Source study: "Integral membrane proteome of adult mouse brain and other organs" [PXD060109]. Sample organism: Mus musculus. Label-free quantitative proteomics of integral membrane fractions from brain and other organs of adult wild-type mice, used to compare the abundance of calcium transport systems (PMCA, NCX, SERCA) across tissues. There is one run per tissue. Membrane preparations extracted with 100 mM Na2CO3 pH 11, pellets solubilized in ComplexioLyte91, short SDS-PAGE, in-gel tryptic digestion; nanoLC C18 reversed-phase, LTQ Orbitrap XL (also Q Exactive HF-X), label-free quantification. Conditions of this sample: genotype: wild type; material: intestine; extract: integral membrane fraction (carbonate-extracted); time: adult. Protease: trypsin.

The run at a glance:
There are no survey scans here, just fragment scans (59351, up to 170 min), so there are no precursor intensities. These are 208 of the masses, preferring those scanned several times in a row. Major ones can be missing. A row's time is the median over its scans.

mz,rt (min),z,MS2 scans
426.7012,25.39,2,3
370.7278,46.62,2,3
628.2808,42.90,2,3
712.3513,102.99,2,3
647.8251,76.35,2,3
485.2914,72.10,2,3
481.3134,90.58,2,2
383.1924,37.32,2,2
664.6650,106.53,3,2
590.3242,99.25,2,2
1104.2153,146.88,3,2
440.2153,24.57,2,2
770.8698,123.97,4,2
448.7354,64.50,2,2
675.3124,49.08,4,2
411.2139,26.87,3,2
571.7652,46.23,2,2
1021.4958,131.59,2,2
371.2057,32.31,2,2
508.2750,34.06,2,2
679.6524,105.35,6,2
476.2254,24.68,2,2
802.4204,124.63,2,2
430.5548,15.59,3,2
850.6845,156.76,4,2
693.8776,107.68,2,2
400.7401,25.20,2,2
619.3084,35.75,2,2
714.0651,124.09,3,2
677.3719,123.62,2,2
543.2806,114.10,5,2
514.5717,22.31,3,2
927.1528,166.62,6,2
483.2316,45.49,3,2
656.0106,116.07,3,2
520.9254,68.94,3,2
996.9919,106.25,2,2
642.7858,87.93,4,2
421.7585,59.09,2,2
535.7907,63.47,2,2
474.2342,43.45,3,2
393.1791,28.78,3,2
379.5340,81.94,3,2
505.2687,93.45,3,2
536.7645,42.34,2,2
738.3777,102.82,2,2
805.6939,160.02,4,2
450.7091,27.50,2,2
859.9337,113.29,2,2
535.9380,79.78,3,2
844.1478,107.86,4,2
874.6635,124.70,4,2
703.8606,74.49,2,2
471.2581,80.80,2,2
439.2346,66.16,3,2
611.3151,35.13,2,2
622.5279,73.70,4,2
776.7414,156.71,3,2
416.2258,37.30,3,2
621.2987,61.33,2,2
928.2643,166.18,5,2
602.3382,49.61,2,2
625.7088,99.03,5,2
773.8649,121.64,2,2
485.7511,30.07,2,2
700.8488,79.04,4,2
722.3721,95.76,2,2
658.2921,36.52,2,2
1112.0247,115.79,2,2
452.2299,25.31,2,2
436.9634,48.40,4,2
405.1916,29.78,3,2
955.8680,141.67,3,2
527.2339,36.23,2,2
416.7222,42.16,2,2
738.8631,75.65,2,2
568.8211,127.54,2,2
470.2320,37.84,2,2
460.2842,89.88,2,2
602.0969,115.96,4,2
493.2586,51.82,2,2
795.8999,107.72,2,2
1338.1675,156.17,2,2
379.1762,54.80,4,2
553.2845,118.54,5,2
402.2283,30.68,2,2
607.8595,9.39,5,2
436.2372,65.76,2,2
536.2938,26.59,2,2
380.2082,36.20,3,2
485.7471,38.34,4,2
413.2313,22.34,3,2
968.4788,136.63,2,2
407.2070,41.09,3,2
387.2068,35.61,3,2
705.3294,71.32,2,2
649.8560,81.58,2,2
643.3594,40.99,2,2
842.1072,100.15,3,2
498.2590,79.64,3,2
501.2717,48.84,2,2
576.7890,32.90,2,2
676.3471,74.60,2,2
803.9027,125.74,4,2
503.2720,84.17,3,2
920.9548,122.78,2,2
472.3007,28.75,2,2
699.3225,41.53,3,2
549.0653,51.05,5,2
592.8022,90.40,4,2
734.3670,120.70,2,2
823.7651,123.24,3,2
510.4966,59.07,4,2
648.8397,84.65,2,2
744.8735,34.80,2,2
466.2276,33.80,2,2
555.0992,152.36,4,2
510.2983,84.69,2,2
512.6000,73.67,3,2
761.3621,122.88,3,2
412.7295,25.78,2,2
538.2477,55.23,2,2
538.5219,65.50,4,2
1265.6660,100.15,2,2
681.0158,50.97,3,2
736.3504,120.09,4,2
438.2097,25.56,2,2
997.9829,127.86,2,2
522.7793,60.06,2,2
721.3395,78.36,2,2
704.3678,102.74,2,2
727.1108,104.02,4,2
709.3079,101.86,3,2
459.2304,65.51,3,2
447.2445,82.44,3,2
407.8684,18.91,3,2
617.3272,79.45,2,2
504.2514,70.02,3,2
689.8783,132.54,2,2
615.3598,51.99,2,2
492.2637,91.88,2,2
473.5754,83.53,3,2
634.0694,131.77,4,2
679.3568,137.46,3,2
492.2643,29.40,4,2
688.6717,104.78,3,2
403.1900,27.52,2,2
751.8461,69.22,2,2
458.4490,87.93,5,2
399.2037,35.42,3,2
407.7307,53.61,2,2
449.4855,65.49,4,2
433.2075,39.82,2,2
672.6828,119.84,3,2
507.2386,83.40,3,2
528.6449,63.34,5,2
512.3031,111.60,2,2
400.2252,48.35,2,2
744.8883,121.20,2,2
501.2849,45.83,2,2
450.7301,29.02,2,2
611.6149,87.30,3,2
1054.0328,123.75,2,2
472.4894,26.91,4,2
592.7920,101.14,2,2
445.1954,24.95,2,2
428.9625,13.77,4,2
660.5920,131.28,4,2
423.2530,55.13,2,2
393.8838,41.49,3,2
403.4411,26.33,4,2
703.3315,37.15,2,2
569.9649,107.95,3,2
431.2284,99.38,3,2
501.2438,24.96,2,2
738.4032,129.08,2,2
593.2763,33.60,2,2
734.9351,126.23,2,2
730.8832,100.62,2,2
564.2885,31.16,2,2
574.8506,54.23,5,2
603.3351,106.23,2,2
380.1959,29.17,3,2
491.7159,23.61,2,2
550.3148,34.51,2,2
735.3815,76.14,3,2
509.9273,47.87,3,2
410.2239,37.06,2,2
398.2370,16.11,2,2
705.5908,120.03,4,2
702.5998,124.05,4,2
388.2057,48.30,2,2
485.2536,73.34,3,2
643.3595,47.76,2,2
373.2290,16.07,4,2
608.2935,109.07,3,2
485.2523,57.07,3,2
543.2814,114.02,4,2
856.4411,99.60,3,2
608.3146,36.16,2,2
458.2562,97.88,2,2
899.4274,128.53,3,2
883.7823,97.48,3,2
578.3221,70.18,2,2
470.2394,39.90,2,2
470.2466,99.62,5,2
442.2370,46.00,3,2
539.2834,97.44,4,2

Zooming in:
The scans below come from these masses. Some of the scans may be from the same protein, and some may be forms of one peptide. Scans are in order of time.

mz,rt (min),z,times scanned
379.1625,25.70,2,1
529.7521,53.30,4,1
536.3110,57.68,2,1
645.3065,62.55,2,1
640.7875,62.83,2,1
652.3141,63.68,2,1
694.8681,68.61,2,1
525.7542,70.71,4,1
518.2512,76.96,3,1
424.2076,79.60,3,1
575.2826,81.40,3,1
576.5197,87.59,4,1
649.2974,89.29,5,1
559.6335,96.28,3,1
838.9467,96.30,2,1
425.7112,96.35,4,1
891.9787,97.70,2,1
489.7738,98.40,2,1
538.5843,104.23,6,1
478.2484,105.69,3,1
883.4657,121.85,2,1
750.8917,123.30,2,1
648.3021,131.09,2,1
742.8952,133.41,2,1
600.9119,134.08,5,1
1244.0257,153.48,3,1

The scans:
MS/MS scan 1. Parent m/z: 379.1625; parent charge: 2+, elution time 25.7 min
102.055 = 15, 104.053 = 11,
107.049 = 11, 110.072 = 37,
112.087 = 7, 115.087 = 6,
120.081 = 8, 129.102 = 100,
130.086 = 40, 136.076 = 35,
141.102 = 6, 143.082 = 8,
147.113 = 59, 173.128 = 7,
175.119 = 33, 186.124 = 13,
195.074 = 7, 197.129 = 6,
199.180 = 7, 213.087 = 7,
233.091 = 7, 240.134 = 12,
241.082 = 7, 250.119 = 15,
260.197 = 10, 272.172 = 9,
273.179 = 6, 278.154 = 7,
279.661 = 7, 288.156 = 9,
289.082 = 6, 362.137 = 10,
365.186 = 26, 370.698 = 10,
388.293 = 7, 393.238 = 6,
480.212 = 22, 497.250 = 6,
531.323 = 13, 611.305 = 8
Fragment annotation: -
Top hit: not identified

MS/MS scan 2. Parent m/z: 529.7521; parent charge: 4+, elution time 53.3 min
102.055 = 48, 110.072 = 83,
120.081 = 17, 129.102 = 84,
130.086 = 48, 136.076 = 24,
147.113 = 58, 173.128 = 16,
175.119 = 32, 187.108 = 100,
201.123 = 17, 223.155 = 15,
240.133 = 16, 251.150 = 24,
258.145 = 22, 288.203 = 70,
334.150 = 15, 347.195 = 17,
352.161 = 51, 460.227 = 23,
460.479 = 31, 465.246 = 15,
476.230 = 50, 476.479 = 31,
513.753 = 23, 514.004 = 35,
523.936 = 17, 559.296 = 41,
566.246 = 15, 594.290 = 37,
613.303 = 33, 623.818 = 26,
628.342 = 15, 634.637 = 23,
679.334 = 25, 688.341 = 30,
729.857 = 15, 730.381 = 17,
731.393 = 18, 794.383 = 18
Fragment annotation: y1 +K at 147.113, y3 +AE at 347.195, y4 +E at 476.230, y9++ at 559.296, y10++ +E at 623.818, y11++ +E at 688.341, y15+++ at 634.637, b3 +DVH at 352.161, b4 +L at 465.246, b5 +E at 594.290, y1-H2O at 129.102, y1-NH3 at 130.086, y2-H2O at 258.145, y11-H2O++ at 679.334, b3-H2O at 334.150, a2 at 187.108, p-CH4SO++++ at 513.753, HL-CO internal at 223.155, HL internal at 251.150, E immonium at 102.055, H immonium at 110.072, p-CH4SO++++ isotope at 514.004
Top hit: DVHLEM(+15.99)EEIRKEDEAEK - 0.99
Source protein: Solute carrier family 2, facilitated glucose transporter member 5 (Slc2a5, Q9WV38)

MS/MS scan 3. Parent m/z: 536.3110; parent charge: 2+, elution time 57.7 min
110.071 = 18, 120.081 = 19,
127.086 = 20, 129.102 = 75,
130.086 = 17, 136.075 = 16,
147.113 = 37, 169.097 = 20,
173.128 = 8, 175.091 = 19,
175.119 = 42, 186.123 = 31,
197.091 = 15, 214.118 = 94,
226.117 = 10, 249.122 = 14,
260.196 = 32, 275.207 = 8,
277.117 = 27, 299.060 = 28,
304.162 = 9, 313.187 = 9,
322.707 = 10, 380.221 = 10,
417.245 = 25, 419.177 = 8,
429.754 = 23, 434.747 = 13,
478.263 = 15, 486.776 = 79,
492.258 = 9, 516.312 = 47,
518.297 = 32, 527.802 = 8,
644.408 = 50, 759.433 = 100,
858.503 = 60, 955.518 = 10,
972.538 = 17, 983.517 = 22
Fragment annotation: y1 +R at 175.119, y2 +E at 304.162, y3 +L at 417.245, y4 +V at 516.312, y5 +K at 644.408, y5++ at 322.707, y6 +D at 759.433, y6++ at 380.221, y7 +V at 858.503, y7++ at 429.754, y8 +N at 972.538, y8++ at 486.776, b2 +VN at 214.118, b3 +V at 313.187, y8-NH3 at 955.518, y8-NH3++ at 478.263, b2-NH3 at 197.091, a2 at 186.123, p-NH3++ at 527.802
Top hit: VNVDKVLER - 0.99
Source protein: Vesicle-associated membrane protein 3 (Vamp3, P63024) (or a close relative)

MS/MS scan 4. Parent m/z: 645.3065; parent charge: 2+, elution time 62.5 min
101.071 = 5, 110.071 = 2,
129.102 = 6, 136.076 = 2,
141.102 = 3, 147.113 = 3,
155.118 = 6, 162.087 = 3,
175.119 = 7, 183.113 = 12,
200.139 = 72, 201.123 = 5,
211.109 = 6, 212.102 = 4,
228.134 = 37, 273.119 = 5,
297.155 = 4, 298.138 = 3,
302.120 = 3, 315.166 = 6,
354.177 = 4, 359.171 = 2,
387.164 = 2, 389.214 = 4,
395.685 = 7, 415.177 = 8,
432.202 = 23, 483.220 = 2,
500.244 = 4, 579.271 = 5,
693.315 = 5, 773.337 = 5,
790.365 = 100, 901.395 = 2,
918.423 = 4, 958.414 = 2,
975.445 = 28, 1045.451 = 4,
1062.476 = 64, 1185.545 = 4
Fragment annotation: y1 +R at 175.119, y3 +PC(+57.02) at 432.202, y4 +F at 579.271, y5 +N at 693.315, y6 +P at 790.365, y6++ at 395.685, y7 +Q at 918.423, y8 +G at 975.445, y9 +S at 1062.476, b2 +NL at 228.134, b3 +S at 315.166, b5 +GQ at 500.244, y3-NH3 at 415.177, y6-NH3 at 773.337, y7-NH3 at 901.395, y8-NH3 at 958.414, y9-NH3 at 1045.451, b2-NH3 at 211.109, b3-H2O at 297.155, b3-NH3 at 298.138, b4-H2O at 354.177, b5-NH3 at 483.220, a2 at 200.139, LS-H2O internal at 183.113, LS internal at 201.123, PN internal at 212.102, SGQ internal at 273.119, PNF internal at 359.171, Q immonium at 101.071
Top hit: NLSGQPNFPC(+57.02)R - 0.99
Source protein: Transmembrane 9 superfamily member 3 (Tm9sf3, Q9ET30)

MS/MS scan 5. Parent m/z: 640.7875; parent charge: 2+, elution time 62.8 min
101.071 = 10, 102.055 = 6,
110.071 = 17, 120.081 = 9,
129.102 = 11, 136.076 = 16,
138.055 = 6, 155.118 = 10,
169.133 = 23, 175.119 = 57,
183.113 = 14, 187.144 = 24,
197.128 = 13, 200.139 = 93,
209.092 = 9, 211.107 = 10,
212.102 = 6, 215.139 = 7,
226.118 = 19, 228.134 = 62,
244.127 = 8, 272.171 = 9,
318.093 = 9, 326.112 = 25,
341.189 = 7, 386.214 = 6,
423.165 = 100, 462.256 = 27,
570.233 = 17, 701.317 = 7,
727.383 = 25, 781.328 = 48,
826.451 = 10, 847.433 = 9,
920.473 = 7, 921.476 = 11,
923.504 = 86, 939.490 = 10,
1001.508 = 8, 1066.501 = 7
Against scan 4, this peptide measures about 9.04 Da lighter. The peaks in common include scan 4's b2 and y1. Moved by the same mass: that scan's y3 to 423.165, y4 to 570.233, y6 to 781.328.
Fragment annotation: y1 +R at 175.119, y2 +C(+47.98) at 326.112, y3 +P at 423.165, y4 +F at 570.233, y6 +PN at 781.328, b2 +NL at 228.134, b2-NH3 at 211.107, a2 at 200.139, PN internal at 212.102, QP internal at 226.118, Q immonium at 101.071, F immonium at 120.081
Top hit: NLSGQPNFPC(+47.98)R - 0.90
Source protein: Transmembrane 9 superfamily member 3 (Tm9sf3, Q9ET30)

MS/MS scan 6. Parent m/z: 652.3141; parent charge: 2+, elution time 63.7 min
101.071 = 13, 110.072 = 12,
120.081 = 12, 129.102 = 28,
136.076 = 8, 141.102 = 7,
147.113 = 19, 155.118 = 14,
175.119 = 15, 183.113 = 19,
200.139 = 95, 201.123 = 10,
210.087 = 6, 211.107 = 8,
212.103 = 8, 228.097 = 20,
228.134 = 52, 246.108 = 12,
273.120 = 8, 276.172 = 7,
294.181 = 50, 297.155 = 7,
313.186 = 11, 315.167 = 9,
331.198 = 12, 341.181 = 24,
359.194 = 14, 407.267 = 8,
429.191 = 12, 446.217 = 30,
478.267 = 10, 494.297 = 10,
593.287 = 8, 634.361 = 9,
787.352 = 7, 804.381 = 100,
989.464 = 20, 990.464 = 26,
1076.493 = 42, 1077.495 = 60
Against scan 4, the neutral mass is about 14.02 Da heavier. Shared peaks include scan 4's b2, b3 and y1. Shifted by that mass: scan 4's y3 to 446.217, y4 to 593.287, y6 to 804.381, y8 to 989.464, y9 to 1076.493.
Fragment annotation: y1 +R at 175.119, y3 +PC(+71.04) at 446.217, y4 +F at 593.287, y6 +PN at 804.381, y8 +GQ at 989.464, y9 +S at 1076.493, b2 +NL at 228.134, b3 +S at 315.167, y3-NH3 at 429.191, y6-NH3 at 787.352, b2-NH3 at 211.107, b3-H2O at 297.155, a2 at 200.139, LS-H2O internal at 183.113, LS internal at 201.123, PN internal at 212.103, SGQ internal at 273.120, Q immonium at 101.071, F immonium at 120.081
Top hit: NLSGQPNFPC(+71.04)R - 0.75; alternatively none of these - 0.25
Source protein: Transmembrane 9 superfamily member 3 (Tm9sf3, Q9ET30), if the peptide is right

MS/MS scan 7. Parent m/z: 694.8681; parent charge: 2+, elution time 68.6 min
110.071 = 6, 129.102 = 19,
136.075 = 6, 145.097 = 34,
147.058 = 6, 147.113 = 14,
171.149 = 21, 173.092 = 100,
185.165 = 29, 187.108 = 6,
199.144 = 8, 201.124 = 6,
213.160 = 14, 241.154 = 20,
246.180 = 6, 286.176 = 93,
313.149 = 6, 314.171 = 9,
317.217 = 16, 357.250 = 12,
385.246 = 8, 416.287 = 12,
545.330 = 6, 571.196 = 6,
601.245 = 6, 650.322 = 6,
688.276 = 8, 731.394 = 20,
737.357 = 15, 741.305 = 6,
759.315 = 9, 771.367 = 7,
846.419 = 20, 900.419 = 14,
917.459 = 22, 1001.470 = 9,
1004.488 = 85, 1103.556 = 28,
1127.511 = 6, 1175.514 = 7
Fragment annotation: y1 +K at 147.113, y2 +V at 246.180, y3 +A at 317.217, y4 +V at 416.287, y5 +E at 545.330, y7 +GE at 731.394, y8 +D at 846.419, y9 +A at 917.459, y10 +S at 1004.488, y11 +V at 1103.556, b2 +TA at 173.092, b3 +L at 286.176, b4 +V at 385.246, y1-H2O at 129.102, a2 at 145.097, a4 at 357.250, LV-CO internal at 185.165, VS internal at 187.108, LV internal at 213.160
Top hit: TALVSADGEEVAVK - 0.99
Source protein: Lamin-B2 (Lmnb2, P21619)

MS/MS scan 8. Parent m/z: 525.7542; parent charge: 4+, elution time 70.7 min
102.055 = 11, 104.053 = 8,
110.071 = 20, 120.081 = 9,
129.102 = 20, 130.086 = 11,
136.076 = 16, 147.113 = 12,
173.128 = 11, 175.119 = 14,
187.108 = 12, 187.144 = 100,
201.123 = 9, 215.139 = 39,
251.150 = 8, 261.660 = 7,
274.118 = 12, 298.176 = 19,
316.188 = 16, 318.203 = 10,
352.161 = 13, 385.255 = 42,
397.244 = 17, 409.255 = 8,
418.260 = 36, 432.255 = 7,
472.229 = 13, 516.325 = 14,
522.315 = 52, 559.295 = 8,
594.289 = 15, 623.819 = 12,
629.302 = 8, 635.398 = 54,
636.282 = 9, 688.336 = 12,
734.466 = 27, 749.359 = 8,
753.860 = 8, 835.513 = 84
Compared with scan 2, this peptide measures about 15.99 Da lighter. The peaks in common include scan 2's b3, b5, y1, y9++, y10++ and y11++. Shifted by that mass, divided by the ion's charge: that scan's y15+++ to 629.302.
Fragment annotation: y1 +K at 147.113, y9++ at 559.295, y10++ +E at 623.819, y11++ +E at 688.336, y12++ +M at 753.860, y15+++ +HLE at 629.302, y15++++ at 472.229, b3 +DVH at 352.161, b5 +LE at 594.289, y1-H2O at 129.102, y1-NH3 at 130.086, a2 at 187.108, E immonium at 102.055, M immonium at 104.053, H immonium at 110.071
Top hit: DVHLEMEEIRKEDEAEK - 0.90
Source protein: Solute carrier family 2, facilitated glucose transporter member 5 (Slc2a5, Q9WV38)
Further peaks fit a co-eluting peptide: TLTVLHPLR, 2+, precursor 525.33. Ions: y1 at 175.119, b2 at 215.139, b3 at 316.188, y3 at 385.255, y4 at 522.315, y5 at 635.398, y6 at 734.466, y7 at 835.513

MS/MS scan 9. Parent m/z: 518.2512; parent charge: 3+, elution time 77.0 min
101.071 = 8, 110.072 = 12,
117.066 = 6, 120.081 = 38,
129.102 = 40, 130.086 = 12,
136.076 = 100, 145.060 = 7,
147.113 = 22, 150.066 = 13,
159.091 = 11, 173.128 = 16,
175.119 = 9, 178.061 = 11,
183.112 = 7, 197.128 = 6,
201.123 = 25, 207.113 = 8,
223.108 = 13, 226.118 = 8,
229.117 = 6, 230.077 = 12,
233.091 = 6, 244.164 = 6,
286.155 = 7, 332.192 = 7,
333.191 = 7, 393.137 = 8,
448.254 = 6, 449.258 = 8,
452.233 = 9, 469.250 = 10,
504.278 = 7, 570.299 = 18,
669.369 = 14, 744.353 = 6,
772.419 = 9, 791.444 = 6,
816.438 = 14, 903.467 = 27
Fragment annotation: y1 +K at 147.113, y3 +AN at 332.192, y4 +H at 469.250, y5 +T at 570.299, y6 +V at 669.369, y7 +F at 816.438, y8 +S at 903.467, y8++ at 452.233, b2 +GS at 145.060, y1-H2O at 129.102, y1-NH3 at 130.086, a2 at 117.066, LS-CO internal at 173.128, LS-H2O internal at 183.112, LS internal at 201.123, DL internal at 229.117, ND internal at 230.077, YND internal at 393.137, H immonium at 110.072, F immonium at 120.081, Y immonium at 136.076
Top hit: GSYNDLSFVTHANK - 0.99
Source protein: Phosphatidylserine decarboxylase proenzyme, mitochondrial (Pisd, Q8BSF4)

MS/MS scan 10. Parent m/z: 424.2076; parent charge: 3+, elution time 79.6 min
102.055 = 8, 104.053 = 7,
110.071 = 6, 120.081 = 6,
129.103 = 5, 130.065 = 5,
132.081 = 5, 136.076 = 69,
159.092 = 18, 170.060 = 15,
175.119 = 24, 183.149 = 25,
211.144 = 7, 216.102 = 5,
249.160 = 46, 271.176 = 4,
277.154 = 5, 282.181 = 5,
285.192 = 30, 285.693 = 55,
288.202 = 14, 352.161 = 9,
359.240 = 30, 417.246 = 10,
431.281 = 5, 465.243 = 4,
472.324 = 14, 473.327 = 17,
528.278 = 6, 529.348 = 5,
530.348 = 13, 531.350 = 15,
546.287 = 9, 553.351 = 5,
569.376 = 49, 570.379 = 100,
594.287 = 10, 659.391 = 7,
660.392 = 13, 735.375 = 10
Compared with scan 2, the neutral mass is about 845.38 Da lighter. Recurring here: that scan's b3, b4 and b5.
Fragment annotation: y1 +R at 175.119, y2 +I at 288.202, y3 +E at 417.246, y4 +E at 546.287, b3 +DVH at 352.161, b4 +L at 465.243, b5 +E at 594.287, y2-NH3 at 271.176, y4-H2O at 528.278, E immonium at 102.055, M immonium at 104.053, H immonium at 110.071
Top hit: DVHLEMEEIR - 0.90
Source protein: Solute carrier family 2, facilitated glucose transporter member 5 (Slc2a5, Q9WV38)

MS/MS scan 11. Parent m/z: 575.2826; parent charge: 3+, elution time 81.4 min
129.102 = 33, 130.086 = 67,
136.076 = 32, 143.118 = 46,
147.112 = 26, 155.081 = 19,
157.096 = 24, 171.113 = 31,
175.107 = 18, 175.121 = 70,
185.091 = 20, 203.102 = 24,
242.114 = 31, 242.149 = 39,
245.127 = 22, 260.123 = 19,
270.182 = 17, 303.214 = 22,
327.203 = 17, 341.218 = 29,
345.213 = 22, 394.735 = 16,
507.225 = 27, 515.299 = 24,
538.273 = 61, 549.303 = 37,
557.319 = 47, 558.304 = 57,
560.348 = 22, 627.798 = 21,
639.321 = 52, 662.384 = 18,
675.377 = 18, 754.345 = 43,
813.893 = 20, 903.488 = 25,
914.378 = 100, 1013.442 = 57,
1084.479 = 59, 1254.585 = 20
Fragment annotation: y1 +R at 175.121, y2 +K at 303.214, y4 +KE at 560.348, y5 +D at 675.377, y6++ +L at 394.735, y7 +D at 903.488, y13++ at 813.893, b2 +PG at 155.081, Y immonium at 136.076
Top hit: PGTYC(+57.02)EIDLDKEKR - 0.99
Source protein: Transmembrane 9 superfamily member 3 (Tm9sf3, Q9ET30)
Further peaks fit a co-eluting peptide: TTGLVGLAVC(+57.02)DTPHER, 3+, precursor 575.96. Ions: b2 at 203.102, b3 at 260.123, y4 at 538.273, y5 at 639.321, y6 at 754.345, y7 at 914.378, y8 at 1013.442, y9 at 1084.479, y11 at 1254.585

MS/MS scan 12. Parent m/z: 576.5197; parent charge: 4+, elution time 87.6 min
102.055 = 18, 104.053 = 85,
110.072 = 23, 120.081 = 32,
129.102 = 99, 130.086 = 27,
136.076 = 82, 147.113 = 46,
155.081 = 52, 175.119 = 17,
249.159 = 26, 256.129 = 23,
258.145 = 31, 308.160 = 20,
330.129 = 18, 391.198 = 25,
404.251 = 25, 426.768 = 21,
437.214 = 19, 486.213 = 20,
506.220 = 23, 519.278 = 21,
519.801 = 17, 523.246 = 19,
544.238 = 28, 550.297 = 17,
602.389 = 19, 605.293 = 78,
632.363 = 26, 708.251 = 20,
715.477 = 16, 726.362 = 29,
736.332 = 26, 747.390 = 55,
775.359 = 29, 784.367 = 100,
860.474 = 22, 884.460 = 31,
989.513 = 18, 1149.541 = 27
Fragment annotation: y1 +K at 147.113, y3 +KE at 404.251, y4 +D at 519.278, y5 +L at 632.363, y6 +D at 747.390, y7 +I at 860.474, y8 +E at 989.513, y9 +C(+57.02) at 1149.541, y13++ at 784.367, y13+++ at 523.246, b3 +FKD at 391.198, b4 +D at 506.220, b5 +V at 605.293, b6 +M at 736.332, y1-H2O at 129.102, y1-NH3 at 130.086, y2-H2O at 258.145, y13-H2O++ at 775.359, PG internal at 155.081, PGT internal at 256.129, DDV internal at 330.129, E immonium at 102.055, M immonium at 104.053, F immonium at 120.081, Y immonium at 136.076
Top hit: FKDDVMPGTYC(+57.02)EIDLDKEK - 0.99
Source protein: Transmembrane 9 superfamily member 3 (Tm9sf3, Q9ET30)

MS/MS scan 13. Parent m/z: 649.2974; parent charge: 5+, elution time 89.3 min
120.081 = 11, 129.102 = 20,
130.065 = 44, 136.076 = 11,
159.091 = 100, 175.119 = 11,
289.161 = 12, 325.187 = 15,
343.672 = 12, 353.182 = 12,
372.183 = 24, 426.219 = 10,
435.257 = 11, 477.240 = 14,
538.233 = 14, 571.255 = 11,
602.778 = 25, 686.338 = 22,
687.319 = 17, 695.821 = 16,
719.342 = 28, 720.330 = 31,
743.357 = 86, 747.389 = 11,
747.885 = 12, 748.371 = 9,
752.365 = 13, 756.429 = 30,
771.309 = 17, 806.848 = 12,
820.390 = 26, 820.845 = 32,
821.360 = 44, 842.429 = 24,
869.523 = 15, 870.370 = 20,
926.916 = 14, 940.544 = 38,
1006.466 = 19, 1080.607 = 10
Fragment annotation: y1 +R at 175.119, y2 +N at 289.161, y3 +H at 426.219, y5 +PY at 686.338, y5++ at 343.672, y6 +G at 743.357, y6++ at 372.183, y7 +V at 842.429, y9+++ +NT at 353.182, y10++ +M(+15.99) at 602.778, y11++ +W at 695.821, y12++ +L at 752.365, b12++ at 771.309, b13++ +V at 820.845, b14++ +V at 870.370, b15++ +L at 926.916, Y immonium at 136.076, W immonium at 159.091
Top hit: DEHEHTYQDKEEVVLWM(+15.99)NTVGPYHNR - 0.85; alternatively none of these - 0.15
Source protein: Transmembrane 9 superfamily member 3 (Tm9sf3, Q9ET30)

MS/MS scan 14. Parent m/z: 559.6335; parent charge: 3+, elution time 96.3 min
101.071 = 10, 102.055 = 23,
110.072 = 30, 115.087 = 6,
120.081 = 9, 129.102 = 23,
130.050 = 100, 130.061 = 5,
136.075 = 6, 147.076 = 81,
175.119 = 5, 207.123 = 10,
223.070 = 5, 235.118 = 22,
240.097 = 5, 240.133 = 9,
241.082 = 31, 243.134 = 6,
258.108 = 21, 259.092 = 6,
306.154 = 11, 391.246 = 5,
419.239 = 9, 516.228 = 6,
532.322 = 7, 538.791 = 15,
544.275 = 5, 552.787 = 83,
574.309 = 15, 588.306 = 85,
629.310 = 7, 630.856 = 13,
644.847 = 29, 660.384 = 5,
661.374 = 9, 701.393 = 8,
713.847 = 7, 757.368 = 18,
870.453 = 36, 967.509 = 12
Fragment annotation: y1 +Q at 147.076, b4 at 516.228, b5 +L at 629.310, b7 +GA at 757.368, b8 +L at 870.453, b9 +P at 967.509, b10++ +H at 552.787, b11++ +A at 588.306, b12++ +I at 644.847, b13++ +L at 701.393, y1-NH3 at 130.050, y2-H2O at 258.108, y2-NH3 at 259.092, b2-H2O at 240.133, b5-H2O++ at 306.154, b10-NH3++ at 544.275, PH-CO internal at 207.123, PH internal at 235.118, EL internal at 243.134, ALPH internal at 419.239, PHAIL internal at 532.322, Q immonium at 101.071, E immonium at 102.055, H immonium at 110.072
Top hit: KEEELGALPHAILEQ - 0.99
Source protein: Solute carrier family 2, facilitated glucose transporter member 5 (Slc2a5, Q9WV38)

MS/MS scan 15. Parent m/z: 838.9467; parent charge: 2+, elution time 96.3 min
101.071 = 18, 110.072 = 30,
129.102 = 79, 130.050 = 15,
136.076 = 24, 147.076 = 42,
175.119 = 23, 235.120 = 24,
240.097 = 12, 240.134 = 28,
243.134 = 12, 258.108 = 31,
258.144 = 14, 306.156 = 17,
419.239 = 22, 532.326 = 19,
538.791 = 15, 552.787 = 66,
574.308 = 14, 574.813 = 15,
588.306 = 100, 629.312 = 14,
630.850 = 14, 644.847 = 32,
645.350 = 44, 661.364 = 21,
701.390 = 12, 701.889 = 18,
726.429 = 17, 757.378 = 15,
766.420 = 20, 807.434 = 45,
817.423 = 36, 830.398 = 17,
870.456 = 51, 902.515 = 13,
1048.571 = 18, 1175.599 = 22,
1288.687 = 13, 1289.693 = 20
The same neutral mass as scan 14, in a different charge state and at about the same time. Shared peaks include scan 14's b5, b7, b8, b10++, b11++, b12++, b13++ and y1.
Fragment annotation: y1 +Q at 147.076, y7 at 807.434, y10 +GAL at 1048.571, b2 +KE at 258.144, b5 +EEL at 629.312, b7 +GA at 757.378, b8 +L at 870.456, b10++ +PH at 552.787, b11 +A at 1175.599, b11++ at 588.306, b12 +I at 1288.687, b12++ at 644.847, b13++ +L at 701.390, y1-NH3 at 130.050, y2-H2O at 258.108, y8-H2O at 902.515, b2-H2O at 240.134, PH internal at 235.120, EL internal at 243.134, PHA internal at 306.156, ALPH internal at 419.239, PHAIL internal at 532.326, PHAILE internal at 661.364, Q immonium at 101.071, H immonium at 110.072, b12++ isotope at 645.350, b13++ isotope at 701.889, b12 isotope at 1289.693
Top hit: KEEELGALPHAILEQ - 0.99
Source protein: Solute carrier family 2, facilitated glucose transporter member 5 (Slc2a5, Q9WV38)

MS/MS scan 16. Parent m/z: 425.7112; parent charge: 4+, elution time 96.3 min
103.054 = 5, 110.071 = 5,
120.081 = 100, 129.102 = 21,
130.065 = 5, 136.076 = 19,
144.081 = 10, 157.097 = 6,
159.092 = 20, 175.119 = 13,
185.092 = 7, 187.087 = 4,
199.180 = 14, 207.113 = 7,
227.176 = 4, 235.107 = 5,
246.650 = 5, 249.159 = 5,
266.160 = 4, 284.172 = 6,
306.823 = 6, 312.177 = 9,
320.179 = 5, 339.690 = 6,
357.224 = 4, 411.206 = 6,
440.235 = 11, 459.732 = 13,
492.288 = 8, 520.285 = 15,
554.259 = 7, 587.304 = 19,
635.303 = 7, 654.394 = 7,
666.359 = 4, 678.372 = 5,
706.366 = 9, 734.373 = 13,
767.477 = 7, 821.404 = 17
Fragment annotation: y1 +R at 175.119, y2 +H at 312.177, y3 +Q at 440.235, y4 +F at 587.304, y5 +F at 734.373, y6 +S at 821.404, y6++ at 411.206, y7++ +P at 459.732, y7+++ at 306.823, b4 at 554.259, a2 at 235.107, PS-CO internal at 157.097, PS internal at 185.092, H immonium at 110.071, F immonium at 120.081, Y immonium at 136.076
Top hit: FDKYLDPSFFQHR - 0.99
Source protein: Transmembrane 9 superfamily member 3 (Tm9sf3, Q9ET30)

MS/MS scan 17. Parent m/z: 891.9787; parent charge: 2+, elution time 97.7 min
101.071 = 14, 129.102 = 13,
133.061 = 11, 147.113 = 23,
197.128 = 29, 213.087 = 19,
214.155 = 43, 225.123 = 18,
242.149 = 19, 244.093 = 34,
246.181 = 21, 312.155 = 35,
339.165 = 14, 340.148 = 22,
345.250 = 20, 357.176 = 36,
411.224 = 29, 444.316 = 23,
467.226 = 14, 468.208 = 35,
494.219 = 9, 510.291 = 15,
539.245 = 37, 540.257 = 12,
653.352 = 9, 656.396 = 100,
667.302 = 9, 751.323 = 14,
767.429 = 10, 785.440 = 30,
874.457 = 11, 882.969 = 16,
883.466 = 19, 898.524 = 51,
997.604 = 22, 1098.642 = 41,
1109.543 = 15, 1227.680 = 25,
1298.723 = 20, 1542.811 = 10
Fragment annotation: y1 +K at 147.113, y2 +V at 246.181, y3 +V at 345.250, y4 +V at 444.316, y6 +PD at 656.396, y7 +E at 785.440, y8 +L at 898.524, y10 +TV at 1098.642, y11 +E at 1227.680, y12 +A at 1298.723, b2 +QL at 242.149, b3 +D at 357.176, y1-H2O at 129.102, y7-H2O at 767.429, b2-NH3 at 225.123, b3-H2O at 339.165, b3-NH3 at 340.148, b4-H2O at 467.226, b4-NH3 at 468.208, b5-NH3 at 539.245, b6-H2O at 667.302, b10-H2O at 1109.543, a1 at 101.071, a2 at 214.155, p-H2O++ at 882.969, p-NH3++ at 883.466, PD internal at 213.087, DQ internal at 244.093, PDV internal at 312.155, PDVV internal at 411.224, PDVVV internal at 510.291
Top hit: QLDQAETVLEPDVVVK - 0.99
Source protein: Selenoprotein S (Selenos, Q9BCZ4)

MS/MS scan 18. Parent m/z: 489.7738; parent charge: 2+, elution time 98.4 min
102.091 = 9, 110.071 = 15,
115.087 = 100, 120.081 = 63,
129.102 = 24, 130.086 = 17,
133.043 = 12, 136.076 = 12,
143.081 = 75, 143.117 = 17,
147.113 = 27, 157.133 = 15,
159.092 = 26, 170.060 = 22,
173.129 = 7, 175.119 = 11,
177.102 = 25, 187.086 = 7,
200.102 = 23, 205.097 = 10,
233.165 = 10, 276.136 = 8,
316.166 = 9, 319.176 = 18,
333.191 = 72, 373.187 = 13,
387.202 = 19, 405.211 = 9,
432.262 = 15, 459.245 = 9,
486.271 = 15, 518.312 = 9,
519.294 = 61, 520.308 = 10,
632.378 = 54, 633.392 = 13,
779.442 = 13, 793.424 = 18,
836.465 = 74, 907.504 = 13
Fragment annotation: y1 +K at 147.113, y2 +W at 333.191, y3 +V at 432.262, y4 +S at 519.294, y5 +I at 632.378, y6 +F at 779.442, y7 +G at 836.465, y8 +A at 907.504, b2 +AA at 143.081, b3 +G at 200.102, y1-H2O at 129.102, y1-NH3 at 130.086, y2-NH3 at 316.166, a2 at 115.087, GF-CO internal at 177.102, GF internal at 205.097, AGF internal at 276.136, SVW internal at 373.187, GFIS internal at 405.211, ISVW internal at 486.271, F immonium at 120.081, W immonium at 159.092
Top hit: AAGFISVWK - 0.99
Source protein: Solute carrier family 2, facilitated glucose transporter member 5 (Slc2a5, Q9WV38)

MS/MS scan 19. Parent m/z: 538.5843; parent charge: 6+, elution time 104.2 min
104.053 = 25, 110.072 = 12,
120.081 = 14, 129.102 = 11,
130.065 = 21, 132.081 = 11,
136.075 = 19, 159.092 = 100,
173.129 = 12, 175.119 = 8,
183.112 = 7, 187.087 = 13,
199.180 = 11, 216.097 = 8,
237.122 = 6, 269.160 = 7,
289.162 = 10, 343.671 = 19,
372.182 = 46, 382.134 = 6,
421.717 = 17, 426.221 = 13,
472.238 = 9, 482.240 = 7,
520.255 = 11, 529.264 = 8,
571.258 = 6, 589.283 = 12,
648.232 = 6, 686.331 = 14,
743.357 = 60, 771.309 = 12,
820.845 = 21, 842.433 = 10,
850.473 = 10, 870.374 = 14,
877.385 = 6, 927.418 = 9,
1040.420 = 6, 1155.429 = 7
Compared with scan 13, this peptide measures about 15.99 Da lighter. Shared peaks include that scan's y1, y2, y3, y5, y5++, y6, y6++ and y7.
Fragment annotation: y1 +R at 175.119, y2 +N at 289.162, y3 +H at 426.221, y4 +Y at 589.283, y5 +P at 686.331, y5++ at 343.671, y6 +G at 743.357, y6++ at 372.182, y7 +V at 842.433, y7++ at 421.717, y8++ +T at 472.238, y9++ +N at 529.264, b3 +DEH at 382.134, b5 +EH at 648.232, b8 +TYQ at 1040.420, b9 +D at 1155.429, b12++ +KEE at 771.309, b13++ +V at 820.845, b14++ +V at 870.374, y9-H2O++ at 520.255, NT internal at 216.097, M immonium at 104.053, H immonium at 110.072, Y immonium at 136.075, W immonium at 159.092
Top hit: DEHEHTYQDKEEVVLWMNTVGPYHNR - 0.99
Source protein: Transmembrane 9 superfamily member 3 (Tm9sf3, Q9ET30)

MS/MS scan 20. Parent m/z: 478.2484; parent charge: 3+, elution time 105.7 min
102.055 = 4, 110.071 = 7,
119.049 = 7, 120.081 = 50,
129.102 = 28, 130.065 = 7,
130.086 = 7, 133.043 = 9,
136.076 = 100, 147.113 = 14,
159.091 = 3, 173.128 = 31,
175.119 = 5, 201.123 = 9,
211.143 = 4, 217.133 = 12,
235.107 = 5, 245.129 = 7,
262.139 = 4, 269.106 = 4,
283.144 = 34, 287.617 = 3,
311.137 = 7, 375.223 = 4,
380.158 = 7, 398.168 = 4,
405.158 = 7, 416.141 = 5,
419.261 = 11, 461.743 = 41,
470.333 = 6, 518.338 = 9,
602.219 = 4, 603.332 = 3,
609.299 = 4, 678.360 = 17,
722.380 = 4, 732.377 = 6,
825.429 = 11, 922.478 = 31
Fragment annotation: y1 +K at 147.113, y4 +GSK at 419.261, y6 +C(+57.02)V at 678.360, y7 +F at 825.429, y8 +P at 922.478, y8++ at 461.743, b2 +YF at 311.137, b3 +S at 398.168, y1-H2O at 129.102, y1-NH3 at 130.086, b3-H2O at 380.158, a2 at 283.144, SL-CO internal at 173.128, SL internal at 201.123, LP internal at 211.143, PF-CO internal at 217.133, FS internal at 235.107, PF internal at 245.129, PFC(+57.02) internal at 405.158, F immonium at 120.081, C(cam) immonium at 133.043, Y immonium at 136.076
Top hit: YFSLPFC(+57.02)VGSKK - 0.99
Source protein: Transmembrane 9 superfamily member 3 (Tm9sf3, Q9ET30)

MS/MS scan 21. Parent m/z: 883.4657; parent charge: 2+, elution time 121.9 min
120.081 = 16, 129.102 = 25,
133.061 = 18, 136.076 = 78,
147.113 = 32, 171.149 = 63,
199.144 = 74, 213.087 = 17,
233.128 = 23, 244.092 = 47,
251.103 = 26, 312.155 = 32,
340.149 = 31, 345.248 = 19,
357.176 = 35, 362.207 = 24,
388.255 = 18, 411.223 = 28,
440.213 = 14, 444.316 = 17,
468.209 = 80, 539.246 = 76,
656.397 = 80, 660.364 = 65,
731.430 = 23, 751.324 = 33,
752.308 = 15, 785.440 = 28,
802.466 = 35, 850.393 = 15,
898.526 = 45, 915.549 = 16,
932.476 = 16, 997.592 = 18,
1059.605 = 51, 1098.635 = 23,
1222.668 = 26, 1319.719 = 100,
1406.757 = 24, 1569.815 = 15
Relative to scan 17, this peptide measures about 17.03 Da lighter. Shared peaks include that scan's y1, y3, y4, y6, y7, y8 and y10. Moved by the same mass: that scan's b3 to 340.149.
Fragment annotation: y1 +K at 147.113, y3 +VV at 345.248, y4 +V at 444.316, y6 +PD at 656.397, y7 +E at 785.440, y8 +L at 898.526, y9 +V at 997.592, y10 +T at 1098.635, b3 +(-17.03)-QLD at 340.149, b4 +Q at 468.209, b5 +A at 539.246, y1-H2O at 129.102, b7-H2O at 751.324, b7-NH3 at 752.308, b8-H2O at 850.393, a3 at 312.155, a4 at 440.213, LDQ internal at 357.176, PDVV internal at 411.223
Top hit: (-17.03)-QLDQAETVLEPDVVVK - 0.99
Source protein: Selenoprotein S (Selenos, Q9BCZ4)

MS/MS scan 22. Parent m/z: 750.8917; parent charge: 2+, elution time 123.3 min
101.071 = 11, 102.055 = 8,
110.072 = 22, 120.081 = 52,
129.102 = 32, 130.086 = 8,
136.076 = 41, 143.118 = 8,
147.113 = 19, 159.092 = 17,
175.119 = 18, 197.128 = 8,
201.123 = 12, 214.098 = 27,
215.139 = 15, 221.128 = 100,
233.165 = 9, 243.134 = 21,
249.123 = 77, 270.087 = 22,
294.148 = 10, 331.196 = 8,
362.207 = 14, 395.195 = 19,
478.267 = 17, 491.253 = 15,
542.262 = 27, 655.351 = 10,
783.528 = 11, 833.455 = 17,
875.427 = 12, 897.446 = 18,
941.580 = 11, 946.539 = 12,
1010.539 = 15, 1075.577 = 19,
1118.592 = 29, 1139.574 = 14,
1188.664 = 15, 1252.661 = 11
Fragment annotation: y1 +K at 147.113, y2 +M(+15.99) at 294.148, y3 +T at 395.195, y4 +F at 542.262, y5 +I at 655.351, y7 +NQ at 897.446, y8 +I at 1010.539, y9 +E at 1139.574, y10 +I at 1252.661, b2 +TF at 249.123, b3 +I at 362.207, b4 +E at 491.253, y1-H2O at 129.102, y1-NH3 at 130.086, y3-CH4SO at 331.196, y4-CH4SO at 478.267, y7-CH4SO at 833.455, y8-CH4SO at 946.539, y9-CH4SO at 1075.577, y10-CH4SO at 1188.664, a2 at 221.128, IE-CO internal at 215.139, IE internal at 243.134, Q immonium at 101.071, E immonium at 102.055, F immonium at 120.081
Top hit: TFIEINQIFTM(+15.99)K - 0.99
Source protein: Solute carrier family 2, facilitated glucose transporter member 5 (Slc2a5, Q9WV38)

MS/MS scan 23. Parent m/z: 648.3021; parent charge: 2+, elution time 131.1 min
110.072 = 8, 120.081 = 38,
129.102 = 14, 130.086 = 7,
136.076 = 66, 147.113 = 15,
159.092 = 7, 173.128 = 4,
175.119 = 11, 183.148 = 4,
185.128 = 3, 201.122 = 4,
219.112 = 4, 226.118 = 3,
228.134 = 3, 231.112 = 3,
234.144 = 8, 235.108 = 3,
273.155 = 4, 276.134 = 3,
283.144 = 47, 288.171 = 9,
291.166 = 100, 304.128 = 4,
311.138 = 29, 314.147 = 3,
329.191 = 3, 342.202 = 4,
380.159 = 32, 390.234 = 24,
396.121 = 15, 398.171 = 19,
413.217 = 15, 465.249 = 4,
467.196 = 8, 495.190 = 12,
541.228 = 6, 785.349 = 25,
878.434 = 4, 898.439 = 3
Against scan 20, the neutral mass is about 137.13 Da lighter. Shared peaks include that scan's b2, b3 and y1. Moved by the same mass: scan 20's y6 to 541.228 (y5 here), y8 to 785.349 (y7 here).
Fragment annotation: y1 +K at 147.113, y2 +S at 234.144, y3 +G at 291.166, y4 +V at 390.234, y5 +C(+47.98) at 541.228, y7 +PF at 785.349, y8 +L at 898.439, b2 +YF at 311.138, b3 +S at 398.171, y1-H2O at 129.102, y1-NH3 at 130.086, y3-H2O at 273.155, b3-H2O at 380.159, a2 at 283.144, SL-CO internal at 173.128, SL internal at 201.122, FS internal at 235.108, PFC(+47.98) internal at 396.121, PFC(+47.98)V internal at 495.190, F immonium at 120.081, Y immonium at 136.076
Top hit: YFSLPFC(+47.98)VGSK - 0.90
Source protein: Transmembrane 9 superfamily member 3 (Tm9sf3, Q9ET30)

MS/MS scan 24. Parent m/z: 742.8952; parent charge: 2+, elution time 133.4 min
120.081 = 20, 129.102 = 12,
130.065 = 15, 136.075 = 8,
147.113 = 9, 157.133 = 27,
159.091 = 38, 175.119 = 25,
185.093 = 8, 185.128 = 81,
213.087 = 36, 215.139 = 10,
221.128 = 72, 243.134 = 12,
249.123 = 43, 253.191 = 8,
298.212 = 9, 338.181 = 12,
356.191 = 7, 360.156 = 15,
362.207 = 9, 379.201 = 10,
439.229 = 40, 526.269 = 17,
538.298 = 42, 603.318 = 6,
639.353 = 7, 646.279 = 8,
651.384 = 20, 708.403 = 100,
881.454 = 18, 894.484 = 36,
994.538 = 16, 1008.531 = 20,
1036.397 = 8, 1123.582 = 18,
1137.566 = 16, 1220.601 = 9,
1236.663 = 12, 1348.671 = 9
Compared with scan 22, this peptide measures about 15.99 Da lighter. The peaks in common include scan 22's b2, b3 and y1. Shifted by that mass: scan 22's y3 to 379.201, y4 to 526.269, y5 to 639.353, y7 to 881.454, y8 to 994.538.
Fragment annotation: y1 +K at 147.113, y3 +TM at 379.201, y4 +F at 526.269, y5 +I at 639.353, y7 +NQ at 881.454, y8 +I at 994.538, y9 +E at 1123.582, y10 +I at 1236.663, b2 +TF at 249.123, b3 +I at 362.207, y1-H2O at 129.102, a2 at 221.128, INQ internal at 356.191, F immonium at 120.081
Top hit: TFIEINQIFTMK - 0.99
Source protein: Solute carrier family 2, facilitated glucose transporter member 5 (Slc2a5, Q9WV38)
Further peaks fit a co-eluting peptide: IAIPDFGTGAM(+15.99)ENWGLVTYR, 3+, precursor 743.03. Ions: y1 at 175.119, b2 at 185.128, b3 at 298.212, y2 at 338.181, y3 at 439.229, y4 at 538.298, y5 at 651.384, y6 at 708.403, y7 at 894.484, y8 at 1008.531, y9 at 1137.566

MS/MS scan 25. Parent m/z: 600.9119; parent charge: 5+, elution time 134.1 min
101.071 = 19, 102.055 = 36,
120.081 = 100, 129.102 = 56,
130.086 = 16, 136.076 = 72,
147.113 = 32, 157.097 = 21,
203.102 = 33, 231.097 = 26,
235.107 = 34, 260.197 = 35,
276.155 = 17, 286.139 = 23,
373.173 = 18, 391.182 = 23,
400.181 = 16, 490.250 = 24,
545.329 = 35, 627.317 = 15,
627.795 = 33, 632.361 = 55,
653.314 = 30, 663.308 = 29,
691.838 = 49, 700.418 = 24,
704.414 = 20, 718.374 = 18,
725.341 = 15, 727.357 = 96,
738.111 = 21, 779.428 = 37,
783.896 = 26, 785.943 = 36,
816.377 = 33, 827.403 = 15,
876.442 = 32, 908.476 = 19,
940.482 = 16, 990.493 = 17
Fragment annotation: y1 +K at 147.113, y2 +I at 260.197, y5 +GLD at 545.329, y6 +S at 632.361, y7 +F at 779.428, y8 +E at 908.476, b11++ at 627.317, b12++ +E at 691.838, b13++ +A at 727.357, b14++ +L at 783.896, b16++ +QG at 876.442, b18++ +VE at 990.493, y1-H2O at 129.102, y1-NH3 at 130.086, GV internal at 157.097, ET-CO internal at 203.102, ET internal at 231.097, FS internal at 235.107, GVE internal at 286.139, SGLD internal at 373.173, Q immonium at 101.071, E immonium at 102.055, F immonium at 120.081, Y immonium at 136.076
Top hit: KSISHYHETLGEALQGVELEFSGLDIK - 0.90
Source protein: Transmembrane 9 superfamily member 3 (Tm9sf3, Q9ET30)

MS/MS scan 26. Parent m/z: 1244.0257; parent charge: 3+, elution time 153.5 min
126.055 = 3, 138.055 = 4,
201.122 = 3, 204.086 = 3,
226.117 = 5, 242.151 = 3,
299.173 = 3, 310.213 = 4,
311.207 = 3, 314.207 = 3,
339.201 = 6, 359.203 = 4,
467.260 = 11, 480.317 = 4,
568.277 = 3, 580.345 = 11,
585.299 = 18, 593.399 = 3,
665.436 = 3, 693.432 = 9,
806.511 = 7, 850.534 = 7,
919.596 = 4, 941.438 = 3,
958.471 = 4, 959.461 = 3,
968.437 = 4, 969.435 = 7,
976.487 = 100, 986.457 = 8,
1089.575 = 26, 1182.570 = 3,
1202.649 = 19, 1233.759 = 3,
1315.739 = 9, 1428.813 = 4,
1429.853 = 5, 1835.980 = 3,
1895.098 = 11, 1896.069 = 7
Fragment annotation: y3 +SPR at 359.203, y5 +PE at 585.299, y8 +PFF at 976.487, y9 +L at 1089.575, y10 +L at 1202.649, y11 +L at 1315.739, y12 +L at 1428.813, y17 at 1895.098, b2 +SL at 201.122, b3 +L at 314.207, b9 at 986.457, b11 +PV at 1182.570, b18 at 1835.980, y5-NH3 at 568.277, y8-H2O at 958.471, y8-NH3 at 959.461, b9-H2O at 968.437, b9-NH3 at 969.435, PAG internal at 226.117, LQ internal at 242.151, LAN internal at 299.173, PVL internal at 310.213, PAGL internal at 339.201, PAGLQ internal at 467.260, PVLLG internal at 480.317, PAGLQL internal at 580.345, PVLLGL internal at 593.399
Top hit: SLLANEDGWPVLLGLTGVPAGLQLLLLPFFPESPR - 0.90
Source protein: Solute carrier family 2, facilitated glucose transporter member 5 (Slc2a5, Q9WV38)

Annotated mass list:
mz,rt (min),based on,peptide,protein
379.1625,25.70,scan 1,no label,-
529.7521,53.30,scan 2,DVHLEM(+15.99)EEIRKEDEAEK,Slc2a5
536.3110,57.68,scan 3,VNVDKVLER,Vamp3 (or a close relative)
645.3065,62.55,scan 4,NLSGQPNFPC(+57.02)R,Tm9sf3
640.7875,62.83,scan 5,NLSGQPNFPC(+47.98)R,Tm9sf3
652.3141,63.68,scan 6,NLSGQPNFPC(+71.04)R (uncertain),"Tm9sf3, if the peptide is right"
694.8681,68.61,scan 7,TALVSADGEEVAVK,Lmnb2
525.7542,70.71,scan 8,DVHLEMEEIRKEDEAEK,Slc2a5
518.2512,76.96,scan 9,GSYNDLSFVTHANK,Pisd
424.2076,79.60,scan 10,DVHLEMEEIR,Slc2a5
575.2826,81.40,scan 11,PGTYC(+57.02)EIDLDKEKR,Tm9sf3
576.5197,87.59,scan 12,FKDDVMPGTYC(+57.02)EIDLDKEK,Tm9sf3
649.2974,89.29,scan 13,DEHEHTYQDKEEVVLWM(+15.99)NTVGPYHNR,Tm9sf3
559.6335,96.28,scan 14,KEEELGALPHAILEQ,Slc2a5
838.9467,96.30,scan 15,KEEELGALPHAILEQ,Slc2a5
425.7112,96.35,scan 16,FDKYLDPSFFQHR,Tm9sf3
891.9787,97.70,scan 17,QLDQAETVLEPDVVVK,Selenos
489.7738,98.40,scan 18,AAGFISVWK,Slc2a5
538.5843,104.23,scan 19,DEHEHTYQDKEEVVLWMNTVGPYHNR,Tm9sf3
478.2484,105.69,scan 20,YFSLPFC(+57.02)VGSKK,Tm9sf3
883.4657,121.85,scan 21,(-17.03)-QLDQAETVLEPDVVVK,Selenos
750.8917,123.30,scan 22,TFIEINQIFTM(+15.99)K,Slc2a5
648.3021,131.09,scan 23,YFSLPFC(+47.98)VGSK,Tm9sf3
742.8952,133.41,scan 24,TFIEINQIFTMK,Slc2a5
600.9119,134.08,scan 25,KSISHYHETLGEALQGVELEFSGLDIK,Tm9sf3
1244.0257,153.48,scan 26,SLLANEDGWPVLLGLTGVPAGLQLLLLPFFPESPR,Slc2a5

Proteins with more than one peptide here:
- Scans 2, 8, 10, 14, 15, 18, 22, 24 and 26: 6 peptides of Solute carrier family 2, facilitated glucose transporter member 5 (Slc2a5, Q9WV38). These scans cover residues 183-217, 241-266, 466-477 and 487-501 of its 501 residues.
- Scans 4, 5, 11, 12, 13, 16, 19, 20, 23 and 25: 8 peptides of Transmembrane 9 superfamily member 3 (Tm9sf3, Q9ET30). These scans cover residues 27-52, 58-115, 206-218 and 417-427 of its 587 residues. Scan 6 may belong here too.